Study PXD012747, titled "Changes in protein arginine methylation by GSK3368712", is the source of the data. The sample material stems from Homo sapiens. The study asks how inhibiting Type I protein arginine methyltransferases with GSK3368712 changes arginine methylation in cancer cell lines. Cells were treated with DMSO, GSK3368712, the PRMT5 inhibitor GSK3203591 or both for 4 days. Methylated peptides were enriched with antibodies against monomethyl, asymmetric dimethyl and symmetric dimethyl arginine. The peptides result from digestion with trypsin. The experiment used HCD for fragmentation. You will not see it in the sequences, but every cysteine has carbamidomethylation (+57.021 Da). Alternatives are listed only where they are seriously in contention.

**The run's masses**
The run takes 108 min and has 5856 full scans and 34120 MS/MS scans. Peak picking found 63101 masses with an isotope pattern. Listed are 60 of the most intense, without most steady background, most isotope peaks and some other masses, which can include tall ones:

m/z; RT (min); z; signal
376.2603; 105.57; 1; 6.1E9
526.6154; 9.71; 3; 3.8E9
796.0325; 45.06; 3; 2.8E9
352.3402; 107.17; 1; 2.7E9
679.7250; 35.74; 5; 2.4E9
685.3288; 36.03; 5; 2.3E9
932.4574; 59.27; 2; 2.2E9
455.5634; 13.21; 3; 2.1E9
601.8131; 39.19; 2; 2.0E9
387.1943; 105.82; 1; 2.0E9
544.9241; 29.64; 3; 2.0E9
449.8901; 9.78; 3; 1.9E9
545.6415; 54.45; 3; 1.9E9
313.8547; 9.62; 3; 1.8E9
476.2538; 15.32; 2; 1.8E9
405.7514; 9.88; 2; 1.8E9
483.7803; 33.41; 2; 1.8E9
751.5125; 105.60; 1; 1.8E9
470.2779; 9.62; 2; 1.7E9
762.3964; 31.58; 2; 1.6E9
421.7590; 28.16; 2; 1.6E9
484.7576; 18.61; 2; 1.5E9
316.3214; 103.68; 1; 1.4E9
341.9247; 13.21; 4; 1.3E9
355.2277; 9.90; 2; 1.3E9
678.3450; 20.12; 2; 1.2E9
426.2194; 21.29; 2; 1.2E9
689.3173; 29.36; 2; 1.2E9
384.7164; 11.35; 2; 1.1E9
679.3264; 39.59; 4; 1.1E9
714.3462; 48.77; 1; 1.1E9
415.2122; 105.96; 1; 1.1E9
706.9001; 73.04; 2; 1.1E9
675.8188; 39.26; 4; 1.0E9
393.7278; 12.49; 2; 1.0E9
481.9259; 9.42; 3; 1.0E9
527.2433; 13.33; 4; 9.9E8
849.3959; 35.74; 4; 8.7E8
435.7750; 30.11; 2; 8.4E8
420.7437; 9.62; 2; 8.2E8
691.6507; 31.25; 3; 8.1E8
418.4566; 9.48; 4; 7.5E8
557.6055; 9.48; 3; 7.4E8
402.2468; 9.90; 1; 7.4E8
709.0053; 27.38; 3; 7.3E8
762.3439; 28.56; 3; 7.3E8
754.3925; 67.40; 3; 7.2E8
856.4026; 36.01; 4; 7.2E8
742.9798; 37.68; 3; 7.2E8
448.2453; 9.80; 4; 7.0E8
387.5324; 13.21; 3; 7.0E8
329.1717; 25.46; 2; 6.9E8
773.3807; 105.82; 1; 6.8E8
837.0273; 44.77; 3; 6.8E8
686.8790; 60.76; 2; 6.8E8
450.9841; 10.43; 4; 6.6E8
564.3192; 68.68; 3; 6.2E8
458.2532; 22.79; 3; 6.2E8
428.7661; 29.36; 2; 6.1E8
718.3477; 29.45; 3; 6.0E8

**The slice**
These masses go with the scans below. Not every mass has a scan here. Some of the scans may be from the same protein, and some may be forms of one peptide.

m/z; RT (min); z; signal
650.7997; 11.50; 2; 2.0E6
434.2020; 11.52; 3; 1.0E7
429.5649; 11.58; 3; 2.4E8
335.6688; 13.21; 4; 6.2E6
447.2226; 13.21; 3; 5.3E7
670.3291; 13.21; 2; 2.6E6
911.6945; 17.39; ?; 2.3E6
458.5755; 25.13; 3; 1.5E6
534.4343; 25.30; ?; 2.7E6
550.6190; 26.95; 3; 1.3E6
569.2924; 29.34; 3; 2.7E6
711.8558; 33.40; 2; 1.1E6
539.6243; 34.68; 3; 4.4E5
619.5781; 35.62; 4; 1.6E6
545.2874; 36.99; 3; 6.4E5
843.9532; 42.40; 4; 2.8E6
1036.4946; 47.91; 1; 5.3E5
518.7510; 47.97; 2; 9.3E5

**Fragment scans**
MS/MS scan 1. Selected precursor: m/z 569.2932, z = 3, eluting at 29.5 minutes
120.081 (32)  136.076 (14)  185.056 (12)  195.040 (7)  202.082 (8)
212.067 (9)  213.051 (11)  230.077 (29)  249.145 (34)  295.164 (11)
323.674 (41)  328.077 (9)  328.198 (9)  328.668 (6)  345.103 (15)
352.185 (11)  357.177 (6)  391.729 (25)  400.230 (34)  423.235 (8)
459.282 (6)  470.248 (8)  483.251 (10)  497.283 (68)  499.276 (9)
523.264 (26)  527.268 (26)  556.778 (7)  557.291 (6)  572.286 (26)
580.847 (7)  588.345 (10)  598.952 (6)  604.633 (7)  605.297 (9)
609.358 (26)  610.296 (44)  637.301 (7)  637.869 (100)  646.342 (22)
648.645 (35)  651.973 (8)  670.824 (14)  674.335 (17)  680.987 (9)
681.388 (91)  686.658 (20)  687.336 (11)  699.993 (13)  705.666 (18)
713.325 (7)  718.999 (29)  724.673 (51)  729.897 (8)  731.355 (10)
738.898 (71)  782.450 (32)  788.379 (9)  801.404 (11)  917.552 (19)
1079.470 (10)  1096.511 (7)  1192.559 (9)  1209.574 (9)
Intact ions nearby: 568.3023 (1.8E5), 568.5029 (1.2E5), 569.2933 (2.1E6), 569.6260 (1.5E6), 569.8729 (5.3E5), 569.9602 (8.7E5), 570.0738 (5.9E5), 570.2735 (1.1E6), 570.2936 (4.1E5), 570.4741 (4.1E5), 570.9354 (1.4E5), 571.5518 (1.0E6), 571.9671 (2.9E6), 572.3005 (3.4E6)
First choice: DNDSGGSRPPLLPPGGR[Methyl]
ID confidence: 99%
Labelled peaks:
ion	m/z
y4	400.230
y5	497.283
y5^2+	249.145
y9	917.552
y9^2+	459.282
y11^2+	580.847
y12^2+	609.358
y13^2+	637.869
y14^2+	681.388
y15^2+	738.898
b2	230.077
b3	345.103
b12	1209.574
b12^2+	605.297
y15-H2O^2+	729.897
b2-H2O	212.067
b2-NH3	213.051
b3-NH3	328.077
b11-NH3	1079.470
b12-NH3	1192.559
a2	202.082

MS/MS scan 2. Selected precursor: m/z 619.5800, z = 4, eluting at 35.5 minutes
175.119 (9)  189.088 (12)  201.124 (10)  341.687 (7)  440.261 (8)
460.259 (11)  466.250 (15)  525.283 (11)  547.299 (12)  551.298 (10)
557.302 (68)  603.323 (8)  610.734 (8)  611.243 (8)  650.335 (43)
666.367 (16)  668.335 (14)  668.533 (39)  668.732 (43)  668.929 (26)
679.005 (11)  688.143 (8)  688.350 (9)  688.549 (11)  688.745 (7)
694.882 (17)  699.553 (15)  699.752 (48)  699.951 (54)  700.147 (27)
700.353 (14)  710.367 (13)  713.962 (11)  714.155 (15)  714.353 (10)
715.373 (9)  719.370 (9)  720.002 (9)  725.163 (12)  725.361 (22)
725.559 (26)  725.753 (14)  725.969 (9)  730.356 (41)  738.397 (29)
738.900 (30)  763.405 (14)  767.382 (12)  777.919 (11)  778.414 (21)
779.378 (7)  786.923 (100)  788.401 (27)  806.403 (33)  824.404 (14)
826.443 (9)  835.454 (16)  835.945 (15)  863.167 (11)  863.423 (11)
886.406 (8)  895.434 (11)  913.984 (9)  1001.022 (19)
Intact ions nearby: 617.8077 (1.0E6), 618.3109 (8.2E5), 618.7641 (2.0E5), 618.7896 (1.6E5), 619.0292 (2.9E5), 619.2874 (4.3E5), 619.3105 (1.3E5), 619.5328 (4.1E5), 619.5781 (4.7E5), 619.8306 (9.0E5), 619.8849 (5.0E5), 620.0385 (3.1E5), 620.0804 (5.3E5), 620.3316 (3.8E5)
First choice: STSAKPFSPPSGPGR[Dimethyl]FPVPSPGHR
ID confidence: 35%
Runners-up: other (confidence 65%)
Labelled peaks:
ion	m/z
y1	175.119
y4	466.250
y6	650.335
y12^2+	666.367
y13^2+	694.882
y14^2+	738.397
y15^2+	786.923
y16^2+	835.454
y16^3+	557.302
y19^2+	1001.022
b2	189.088
b7	719.370
b8	806.403
y15-H2O^2+	777.919
y15-NH3^2+	778.414
y16-H2O^2+	826.443
b8-H2O	788.401
y14^2+ isotope	738.900

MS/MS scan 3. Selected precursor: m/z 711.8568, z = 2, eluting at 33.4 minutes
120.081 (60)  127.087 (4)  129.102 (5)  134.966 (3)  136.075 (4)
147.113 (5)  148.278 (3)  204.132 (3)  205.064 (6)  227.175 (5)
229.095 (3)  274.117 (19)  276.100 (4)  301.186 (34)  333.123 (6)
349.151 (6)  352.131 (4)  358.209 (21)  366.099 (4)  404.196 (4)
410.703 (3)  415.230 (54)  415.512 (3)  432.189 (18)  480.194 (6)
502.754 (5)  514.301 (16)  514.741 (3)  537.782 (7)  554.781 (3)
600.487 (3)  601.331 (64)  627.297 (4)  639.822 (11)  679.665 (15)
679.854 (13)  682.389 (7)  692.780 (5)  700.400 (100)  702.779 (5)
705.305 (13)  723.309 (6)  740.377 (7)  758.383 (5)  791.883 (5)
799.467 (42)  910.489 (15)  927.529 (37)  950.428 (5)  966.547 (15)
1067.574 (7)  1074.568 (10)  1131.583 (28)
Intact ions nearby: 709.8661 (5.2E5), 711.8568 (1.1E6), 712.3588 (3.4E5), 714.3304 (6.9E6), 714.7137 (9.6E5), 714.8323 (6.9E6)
First choice: GSFGM[Oxidation]QVVSVGGPGK
ID confidence: 99%
Labelled peaks:
ion	m/z
y1	147.113
y2	204.132
y3	301.186
y4	358.209
y5	415.230
y6	514.301
y7	601.331
y8	700.400
y9	799.467
y10	927.529
y11	1074.568
y11^2+	537.782
y12	1131.583
y13^2+	639.822
b4	349.151
b7	723.309
y1-H2O	129.102
y8-H2O	682.389
y10-NH3	910.489
b3-H2O	274.117
b5-CH4SO	432.189
b7-H2O	705.305
b8-CH4SO	758.383
precursor-CH4SO^2+	679.854
internal GM[Oxidation]	205.064
internal M[Oxidation]Q	276.100
internal GM[Oxidation]Q	333.123
internal FGM[Oxidation]	352.131
internal FGM[Oxidation]Q	480.194
imm. F	120.081

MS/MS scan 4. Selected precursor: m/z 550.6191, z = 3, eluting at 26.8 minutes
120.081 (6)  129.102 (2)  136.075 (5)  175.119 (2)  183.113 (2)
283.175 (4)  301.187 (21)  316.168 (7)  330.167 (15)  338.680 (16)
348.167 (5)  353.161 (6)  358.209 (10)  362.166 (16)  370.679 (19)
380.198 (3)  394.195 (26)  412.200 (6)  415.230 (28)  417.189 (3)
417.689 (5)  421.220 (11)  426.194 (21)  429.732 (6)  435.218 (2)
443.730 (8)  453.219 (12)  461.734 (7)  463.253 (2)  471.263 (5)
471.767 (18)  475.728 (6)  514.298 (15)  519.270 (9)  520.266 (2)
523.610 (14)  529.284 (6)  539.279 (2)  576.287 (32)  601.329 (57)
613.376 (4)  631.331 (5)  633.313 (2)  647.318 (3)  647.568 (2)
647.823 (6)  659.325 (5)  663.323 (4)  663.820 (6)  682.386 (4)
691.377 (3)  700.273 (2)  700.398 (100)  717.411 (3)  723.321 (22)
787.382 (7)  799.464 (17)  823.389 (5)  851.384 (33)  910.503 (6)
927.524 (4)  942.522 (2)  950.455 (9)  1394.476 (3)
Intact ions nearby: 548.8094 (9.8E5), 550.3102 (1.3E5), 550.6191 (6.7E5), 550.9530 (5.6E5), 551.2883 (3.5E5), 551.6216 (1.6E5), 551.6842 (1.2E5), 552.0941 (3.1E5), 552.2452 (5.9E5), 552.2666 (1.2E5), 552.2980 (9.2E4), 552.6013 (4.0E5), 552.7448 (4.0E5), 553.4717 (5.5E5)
Compared with scan 3, the neutral mass is about 227.14 Da heavier. Shared peaks include scan 3's y3, y4, y5, y6, y7, y8, y9 and y10. Moved by the same mass: scan 3's b4 to 576.287 (b6 here), b7 to 950.455 (b9 here).
First choice: GR[Methyl]GSFGM[Oxidation]QVVSVGGPGK
ID confidence: 99%
Labelled peaks:
ion	m/z
y3	301.187
y4	358.209
y5	415.230
y6	514.298
y7	601.329
y8	700.398
y9	799.464
y10	927.524
b5	519.270
b6	576.287
b7	723.321
b7^2+	362.166
b8	851.384
b8^2+	426.194
b9	950.455
b9^2+	475.728
y1-H2O	129.102
y3-H2O	283.175
y8-H2O	682.386
y10-NH3	910.503
b7-CH4SO	659.325
b7-H2O^2+	353.161
b8-CH4SO	787.382
b8-H2O^2+	417.189
a8	823.389
precursor-CH4SO^3+	529.284
imm. F	120.081

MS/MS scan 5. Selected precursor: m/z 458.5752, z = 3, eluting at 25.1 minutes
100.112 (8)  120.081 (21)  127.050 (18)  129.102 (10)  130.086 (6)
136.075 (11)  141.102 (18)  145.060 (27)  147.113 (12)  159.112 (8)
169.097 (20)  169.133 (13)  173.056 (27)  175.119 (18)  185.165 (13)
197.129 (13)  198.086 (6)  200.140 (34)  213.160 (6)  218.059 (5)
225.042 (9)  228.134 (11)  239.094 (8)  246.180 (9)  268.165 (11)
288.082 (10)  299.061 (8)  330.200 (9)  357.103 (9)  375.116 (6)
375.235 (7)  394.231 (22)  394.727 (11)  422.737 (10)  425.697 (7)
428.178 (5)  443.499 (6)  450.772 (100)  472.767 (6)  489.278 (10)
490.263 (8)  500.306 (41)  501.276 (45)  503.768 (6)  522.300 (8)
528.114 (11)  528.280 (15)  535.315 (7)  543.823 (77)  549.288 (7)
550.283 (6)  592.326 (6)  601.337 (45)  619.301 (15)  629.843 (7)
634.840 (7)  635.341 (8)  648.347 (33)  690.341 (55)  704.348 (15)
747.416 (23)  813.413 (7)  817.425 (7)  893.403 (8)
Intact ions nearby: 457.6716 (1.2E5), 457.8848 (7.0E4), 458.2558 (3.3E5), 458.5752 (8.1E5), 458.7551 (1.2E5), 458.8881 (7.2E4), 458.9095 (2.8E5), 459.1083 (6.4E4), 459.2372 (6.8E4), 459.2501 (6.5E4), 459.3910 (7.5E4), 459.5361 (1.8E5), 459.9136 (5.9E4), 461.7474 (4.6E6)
First choice: DGDSVLQR[Methyl]GGSLR
ID confidence: 99%
Labelled peaks:
ion	m/z
y1	175.119
y3	375.235
y5	489.278
y6^2+	330.200
y7^2+	394.231
y8^2+	450.772
y9^2+	500.306
y10^2+	543.823
y11^2+	601.337
y12^2+	629.843
b2	173.056
b3	288.082
b4	375.116
y11-H2O^2+	592.326
b4-H2O	357.103
a2	145.060
internal VL-CO	185.165
internal VL	213.160

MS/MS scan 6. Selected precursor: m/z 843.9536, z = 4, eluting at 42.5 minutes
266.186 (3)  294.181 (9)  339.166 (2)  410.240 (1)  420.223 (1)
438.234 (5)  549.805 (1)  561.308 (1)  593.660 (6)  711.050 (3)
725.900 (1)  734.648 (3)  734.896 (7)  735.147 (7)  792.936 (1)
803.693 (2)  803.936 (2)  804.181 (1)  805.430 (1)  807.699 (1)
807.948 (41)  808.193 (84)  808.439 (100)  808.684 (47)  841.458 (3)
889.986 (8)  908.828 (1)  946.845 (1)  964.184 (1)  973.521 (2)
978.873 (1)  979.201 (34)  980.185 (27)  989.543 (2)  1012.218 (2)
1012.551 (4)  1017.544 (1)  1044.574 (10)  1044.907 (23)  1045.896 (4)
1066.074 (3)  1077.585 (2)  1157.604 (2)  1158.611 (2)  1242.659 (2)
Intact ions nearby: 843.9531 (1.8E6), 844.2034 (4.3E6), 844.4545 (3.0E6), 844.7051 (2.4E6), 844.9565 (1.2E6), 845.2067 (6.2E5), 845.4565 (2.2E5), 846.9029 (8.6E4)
First choice: GSPPVPGGPR[Dimethyl]QPSPGPTPPPFPGNR[Dimethyl]GTALGGGSIR
ID confidence: 30%
Runners-up: other (confidence 70%)
Labelled peaks:
ion	m/z
y16^2+	792.936
y17^2+	841.458
y17^3+	561.308
y18^2+	889.986
y18^3+	593.660
y21^2+	1017.544
y22^2+	1066.074
y22^3+	711.050
y27^3+	908.828
y29^3+	946.845
y30^3+	979.201
y31^3+	1012.218
y32^3+	1044.574
b4	339.166
b5	438.234
b13	1242.659
b5-H2O	420.223
a5	410.240
y31^3+ isotope	1012.551
y32^3+ isotope	1044.907

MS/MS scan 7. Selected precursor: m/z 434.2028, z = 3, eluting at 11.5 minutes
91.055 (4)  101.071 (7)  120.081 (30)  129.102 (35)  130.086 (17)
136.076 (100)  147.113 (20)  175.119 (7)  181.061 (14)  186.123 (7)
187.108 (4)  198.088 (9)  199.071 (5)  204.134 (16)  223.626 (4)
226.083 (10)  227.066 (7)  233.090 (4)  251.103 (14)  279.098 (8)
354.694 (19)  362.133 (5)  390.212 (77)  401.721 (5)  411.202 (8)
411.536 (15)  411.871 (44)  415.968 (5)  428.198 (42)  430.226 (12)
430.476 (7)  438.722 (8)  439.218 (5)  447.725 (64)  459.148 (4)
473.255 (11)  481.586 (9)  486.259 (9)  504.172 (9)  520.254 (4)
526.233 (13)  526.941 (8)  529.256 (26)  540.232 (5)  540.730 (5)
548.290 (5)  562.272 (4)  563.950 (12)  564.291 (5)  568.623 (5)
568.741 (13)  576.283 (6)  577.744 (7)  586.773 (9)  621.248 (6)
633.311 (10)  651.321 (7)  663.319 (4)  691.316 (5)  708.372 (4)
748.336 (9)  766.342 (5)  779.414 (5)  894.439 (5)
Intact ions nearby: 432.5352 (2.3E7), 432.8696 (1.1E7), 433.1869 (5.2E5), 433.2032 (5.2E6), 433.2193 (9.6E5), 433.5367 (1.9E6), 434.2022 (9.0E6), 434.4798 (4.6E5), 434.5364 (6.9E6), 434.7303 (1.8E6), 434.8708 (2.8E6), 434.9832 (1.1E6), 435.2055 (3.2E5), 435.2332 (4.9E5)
First choice: QDYDAGR[Methyl]GGYGK
ID confidence: 99%
Labelled peaks:
ion	m/z
y1	147.113
y2	204.134
y7	708.372
y7^2+	354.694
y8	779.414
y8^2+	390.212
y9	894.439
y9^2+	447.725
y10^2+	529.256
y11^2+	586.773
b11^2+	577.744
y1-H2O	129.102
y1-NH3	130.086
y2-H2O	186.123
y2-NH3	187.108
y9-H2O^2+	438.722
y10-H2O^2+	520.254
b2-H2O	226.083
b2-NH3	227.066
b4-H2O	504.172
b10-H2O^2+	540.232
b11-H2O^2+	568.741
a1	101.071
precursor-H2O^3+	428.198
internal DY-CO	251.103
internal DY	279.098
imm. Y	136.076
b10-H2O^2+ isotope	540.730

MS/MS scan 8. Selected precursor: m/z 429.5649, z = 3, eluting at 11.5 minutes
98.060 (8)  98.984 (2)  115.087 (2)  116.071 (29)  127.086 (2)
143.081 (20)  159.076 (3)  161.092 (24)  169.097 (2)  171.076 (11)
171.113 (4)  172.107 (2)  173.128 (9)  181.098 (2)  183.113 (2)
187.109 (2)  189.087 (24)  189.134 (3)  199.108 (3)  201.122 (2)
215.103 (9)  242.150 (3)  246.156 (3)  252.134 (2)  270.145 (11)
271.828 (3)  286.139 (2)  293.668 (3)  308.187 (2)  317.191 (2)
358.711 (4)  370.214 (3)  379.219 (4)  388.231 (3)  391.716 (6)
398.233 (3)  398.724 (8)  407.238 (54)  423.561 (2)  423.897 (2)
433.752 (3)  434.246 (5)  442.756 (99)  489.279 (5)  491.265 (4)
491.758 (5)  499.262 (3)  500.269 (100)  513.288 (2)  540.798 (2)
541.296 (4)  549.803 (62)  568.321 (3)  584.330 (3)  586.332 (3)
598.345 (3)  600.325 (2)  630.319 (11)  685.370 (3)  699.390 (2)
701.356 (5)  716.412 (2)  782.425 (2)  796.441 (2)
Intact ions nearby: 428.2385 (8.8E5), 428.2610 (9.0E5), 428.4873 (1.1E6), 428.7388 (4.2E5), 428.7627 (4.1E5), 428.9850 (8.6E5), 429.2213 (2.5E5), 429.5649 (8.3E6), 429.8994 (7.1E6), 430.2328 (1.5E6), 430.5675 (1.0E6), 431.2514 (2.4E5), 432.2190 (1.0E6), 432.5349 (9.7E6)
First choice: STVDAPTAAGR[Methyl]GR[Methyl]
ID confidence: 65%
Runners-up: other (confidence 35%)
Labelled peaks:
ion	m/z
y1	189.134
y2	246.156
y6^2+	308.187
y7	716.412
y7^2+	358.711
y8^2+	407.238
y9^2+	442.756
y10^2+	500.269
y11^2+	549.803
y12^2+	600.325
b2	189.087
y1-NH3	172.107
y6-NH3	598.345
y7-NH3	699.390
y8-NH3	796.441
y8-H2O^2+	398.233
y8-NH3^2+	398.724
y9-H2O^2+	433.752
y9-NH3^2+	434.246
y10-H2O^2+	491.265
y10-NH3^2+	491.758
y11-H2O^2+	540.798
y11-NH3^2+	541.296
b2-H2O	171.076
b3-H2O	270.145
a2	161.092
precursor-H2O^3+	423.561
internal AA-CO	115.087
internal AA	143.081
internal AP	169.097
internal PT-CO	171.113
internal TV-CO	173.128
internal PT-H2O	181.098
internal TV-H2O	183.113
internal VD-CO	187.109
internal PT	199.108
internal TV	201.122
internal VD	215.103
internal VDA	286.139
internal PTAAGR[Methyl]	568.321
precursor-H2O^3+ isotope	423.897

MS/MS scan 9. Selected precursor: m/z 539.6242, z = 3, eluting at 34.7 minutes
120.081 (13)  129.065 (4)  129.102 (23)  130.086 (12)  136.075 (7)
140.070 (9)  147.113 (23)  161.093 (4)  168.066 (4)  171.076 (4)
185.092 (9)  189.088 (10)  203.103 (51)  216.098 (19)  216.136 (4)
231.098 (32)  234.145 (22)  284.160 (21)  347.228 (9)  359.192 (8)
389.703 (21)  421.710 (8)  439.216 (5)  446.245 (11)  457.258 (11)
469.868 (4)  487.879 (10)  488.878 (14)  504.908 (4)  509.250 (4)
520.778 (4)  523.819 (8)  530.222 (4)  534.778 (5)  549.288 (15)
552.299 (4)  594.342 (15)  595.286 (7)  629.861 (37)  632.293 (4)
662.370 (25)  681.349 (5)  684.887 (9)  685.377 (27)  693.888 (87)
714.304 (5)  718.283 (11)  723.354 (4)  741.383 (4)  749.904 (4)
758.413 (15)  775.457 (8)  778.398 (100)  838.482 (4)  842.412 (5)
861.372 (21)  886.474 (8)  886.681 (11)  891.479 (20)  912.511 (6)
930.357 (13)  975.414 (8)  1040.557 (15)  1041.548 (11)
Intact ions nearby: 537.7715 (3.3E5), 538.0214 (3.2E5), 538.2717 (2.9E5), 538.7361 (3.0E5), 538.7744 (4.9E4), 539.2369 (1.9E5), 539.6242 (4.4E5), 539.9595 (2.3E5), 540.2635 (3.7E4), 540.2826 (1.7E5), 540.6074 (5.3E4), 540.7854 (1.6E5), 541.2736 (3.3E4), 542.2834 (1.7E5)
First choice: TEQAGR[Methyl]NALLSDISK
ID confidence: 99%
Labelled peaks:
ion	m/z
y1	147.113
y2	234.145
y3	347.228
y5	549.288
y6	662.370
y7	775.457
y11^2+	594.342
y12^2+	629.861
y13^2+	693.888
y14^2+	758.413
b2	231.098
b8	842.412
b8^2+	421.710
y1-H2O	129.102
y1-NH3	130.086
y2-H2O	216.136
y13-H2O^2+	684.887
y13-NH3^2+	685.377
y14-NH3^2+	749.904
a2	203.103
internal AG	129.065

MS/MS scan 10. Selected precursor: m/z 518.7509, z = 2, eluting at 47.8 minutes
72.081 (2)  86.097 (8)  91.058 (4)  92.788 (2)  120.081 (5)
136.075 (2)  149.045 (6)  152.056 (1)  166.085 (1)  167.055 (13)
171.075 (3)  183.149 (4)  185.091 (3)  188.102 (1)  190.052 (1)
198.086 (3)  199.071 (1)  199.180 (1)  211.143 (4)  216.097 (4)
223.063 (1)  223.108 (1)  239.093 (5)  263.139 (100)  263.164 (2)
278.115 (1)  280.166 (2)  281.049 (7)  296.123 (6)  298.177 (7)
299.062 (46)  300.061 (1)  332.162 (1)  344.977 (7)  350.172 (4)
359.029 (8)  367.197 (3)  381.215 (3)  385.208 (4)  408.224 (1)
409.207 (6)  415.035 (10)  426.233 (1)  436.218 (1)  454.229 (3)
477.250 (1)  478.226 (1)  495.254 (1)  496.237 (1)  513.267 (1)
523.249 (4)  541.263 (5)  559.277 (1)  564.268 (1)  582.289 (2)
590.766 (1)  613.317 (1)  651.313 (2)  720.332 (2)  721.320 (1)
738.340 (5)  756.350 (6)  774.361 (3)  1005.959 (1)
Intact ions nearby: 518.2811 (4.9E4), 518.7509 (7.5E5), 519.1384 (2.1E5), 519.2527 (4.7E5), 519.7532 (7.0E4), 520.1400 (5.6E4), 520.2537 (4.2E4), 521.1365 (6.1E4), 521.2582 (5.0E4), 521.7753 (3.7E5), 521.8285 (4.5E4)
First choice: QSPLSSSSPF
ID confidence: 99%
Labelled peaks:
ion	m/z
y1	166.085
y2	263.139
y3	350.172
b2	216.097
b4	426.233
b5	513.267
b8	774.361
y3-H2O	332.162
b2-H2O	198.086
b2-NH3	199.071
b3-NH3	296.123
b4-H2O	408.224
b4-NH3	409.207
b5-H2O	495.254
b5-NH3	496.237
b6-H2O	582.289
b8-H2O	756.350
a2	188.102
internal PL-CO	183.149
internal SP	185.091
internal PL	211.143
internal SPL-H2O	280.166
internal SPL	298.177
internal SPLS	385.208
imm. L/I	86.097
imm. F	120.081

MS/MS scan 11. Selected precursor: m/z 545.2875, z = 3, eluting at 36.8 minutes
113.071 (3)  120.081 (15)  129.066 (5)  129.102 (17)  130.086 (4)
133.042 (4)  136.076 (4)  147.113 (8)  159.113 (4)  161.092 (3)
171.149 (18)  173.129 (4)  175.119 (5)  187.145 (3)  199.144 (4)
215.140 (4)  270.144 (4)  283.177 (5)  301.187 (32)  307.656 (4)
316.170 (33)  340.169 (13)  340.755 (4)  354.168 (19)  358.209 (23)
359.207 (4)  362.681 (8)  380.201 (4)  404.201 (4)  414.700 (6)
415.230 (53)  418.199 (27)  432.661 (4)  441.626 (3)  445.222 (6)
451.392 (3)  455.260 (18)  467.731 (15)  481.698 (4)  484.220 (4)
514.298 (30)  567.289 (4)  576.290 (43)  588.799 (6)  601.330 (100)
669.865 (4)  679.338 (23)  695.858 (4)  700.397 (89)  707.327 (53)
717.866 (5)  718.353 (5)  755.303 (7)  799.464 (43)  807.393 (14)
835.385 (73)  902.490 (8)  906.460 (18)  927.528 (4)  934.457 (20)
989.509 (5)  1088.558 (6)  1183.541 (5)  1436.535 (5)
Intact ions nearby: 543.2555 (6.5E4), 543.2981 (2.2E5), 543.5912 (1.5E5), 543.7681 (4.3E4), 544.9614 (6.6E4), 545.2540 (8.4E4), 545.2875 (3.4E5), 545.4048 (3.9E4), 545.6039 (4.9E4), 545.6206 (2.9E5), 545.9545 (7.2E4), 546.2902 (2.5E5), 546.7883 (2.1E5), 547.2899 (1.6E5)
Compared with scan 4, this peptide measures about 15.99 Da lighter. The peaks in common include scan 4's y3, y4, y5, y6, y7, y8, y9 and y10. Moved by the same mass, divided by the ion's charge: scan 4's b7 to 707.327, b7^2+ to 354.168, b8 to 835.385, b8^2+ to 418.199, b9 to 934.457.
First choice: GR[Methyl]GSFGMQVVSVGGPGK
ID confidence: 99%
Labelled peaks:
ion	m/z
y1	147.113
y3	301.187
y4	358.209
y5	415.230
y6	514.298
y7	601.330
y8	700.397
y9	799.464
y10	927.528
b6	576.290
b7	707.327
b7^2+	354.168
b8	835.385
b8^2+	418.199
b9	934.457
b9^2+	467.731
y1-H2O	129.102
y1-NH3	130.086
y3-H2O	283.177
y10-H2O^2+	455.260
a7	679.338
a8	807.393
a9	906.460
internal VV-CO	171.149
internal VV	199.144
imm. F	120.081

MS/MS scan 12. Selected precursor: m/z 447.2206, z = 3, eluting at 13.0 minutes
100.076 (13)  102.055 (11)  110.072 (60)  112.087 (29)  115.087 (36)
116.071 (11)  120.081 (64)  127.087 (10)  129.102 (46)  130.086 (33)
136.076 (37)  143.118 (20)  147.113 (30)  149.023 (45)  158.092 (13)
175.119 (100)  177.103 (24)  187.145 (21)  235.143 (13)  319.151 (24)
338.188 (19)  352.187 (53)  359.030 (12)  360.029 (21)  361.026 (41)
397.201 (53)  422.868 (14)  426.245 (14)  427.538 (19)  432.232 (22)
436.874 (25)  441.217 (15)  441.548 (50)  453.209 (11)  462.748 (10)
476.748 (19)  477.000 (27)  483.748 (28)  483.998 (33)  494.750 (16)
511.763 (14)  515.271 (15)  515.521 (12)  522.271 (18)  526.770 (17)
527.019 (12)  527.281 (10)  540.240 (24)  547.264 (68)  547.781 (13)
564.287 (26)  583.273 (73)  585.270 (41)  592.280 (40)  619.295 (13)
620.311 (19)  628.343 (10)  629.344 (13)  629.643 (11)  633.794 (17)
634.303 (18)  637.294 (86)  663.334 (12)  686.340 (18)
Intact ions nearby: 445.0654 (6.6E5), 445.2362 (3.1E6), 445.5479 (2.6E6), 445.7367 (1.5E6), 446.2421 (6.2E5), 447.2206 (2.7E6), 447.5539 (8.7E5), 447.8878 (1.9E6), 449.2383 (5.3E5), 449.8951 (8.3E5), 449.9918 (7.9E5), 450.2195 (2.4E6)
First choice: R[Methyl]GGFDRPSYDR
ID confidence: 99%
Labelled peaks:
ion	m/z
y1	175.119
y3	453.209
y4	540.240
y5	637.294
y5^2+	319.151
y6^2+	397.201
y10^2+	585.270
b4	432.232
b5	547.264
b6^2+	352.187
b10^2+	583.273
y1-NH3	158.092
b6-NH3	686.340
precursor-H2O^3+	441.217
precursor-NH3^3+	441.548
imm. R-NH3	112.087
imm. F	120.081
imm. Y	136.076

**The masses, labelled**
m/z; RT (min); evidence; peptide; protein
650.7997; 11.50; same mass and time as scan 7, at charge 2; QDYDAGR[Methyl]GGYGK; NCBP2
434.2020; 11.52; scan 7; QDYDAGR[Methyl]GGYGK; NCBP2
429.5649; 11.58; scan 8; STVDAPTAAGR[Methyl]GR[Methyl] (uncertain); CCT7, if the peptide is right
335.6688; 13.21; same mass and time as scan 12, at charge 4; R[Methyl]GGFDRPSYDR; YLPM1
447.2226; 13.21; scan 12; R[Methyl]GGFDRPSYDR; YLPM1
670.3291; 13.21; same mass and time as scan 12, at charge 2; R[Methyl]GGFDRPSYDR; YLPM1
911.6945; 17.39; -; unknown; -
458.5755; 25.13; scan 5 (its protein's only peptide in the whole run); DGDSVLQR[Methyl]GGSLR; DENND1C (rests on one peptide)
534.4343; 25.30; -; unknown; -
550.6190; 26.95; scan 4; GR[Methyl]GSFGM[Oxidation]QVVSVGGPGK; FAM120C
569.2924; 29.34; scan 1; DNDSGGSRPPLLPPGGR[Methyl]; WIPF1
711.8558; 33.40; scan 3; GSFGM[Oxidation]QVVSVGGPGK; FAM120C
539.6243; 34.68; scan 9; TEQAGR[Methyl]NALLSDISK; WIPF1
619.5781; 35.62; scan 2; STSAKPFSPPSGPGR[Dimethyl]FPVPSPGHR (only a guess); WIPF1, if the peptide is right
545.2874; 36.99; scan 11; GR[Methyl]GSFGMQVVSVGGPGK; FAM120C
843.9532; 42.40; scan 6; GSPPVPGGPR[Dimethyl]QPSPGPTPPPFPGNR[Dimethyl]GTALGGGSIR (only a guess); WIPF1, if the peptide is right
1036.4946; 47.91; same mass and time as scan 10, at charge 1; QSPLSSSSPF; WIPF1
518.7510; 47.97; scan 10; QSPLSSSSPF; WIPF1

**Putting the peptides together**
- Scans 1, 9 and 10: 3 peptides of WAS/WASL-interacting protein family member 1 (WIPF1, O43516). These scans cover residues 28-42, 118-134 and 237-246 of its 503 residues. Scans 2 and 6 may belong here too.
- Scans 3, 4 and 11: 2 peptides of Constitutive coactivator of PPAR-gamma-like protein 2 (FAM120C, Q9NX05). These scans cover residues 976-992 of its 1096 residues.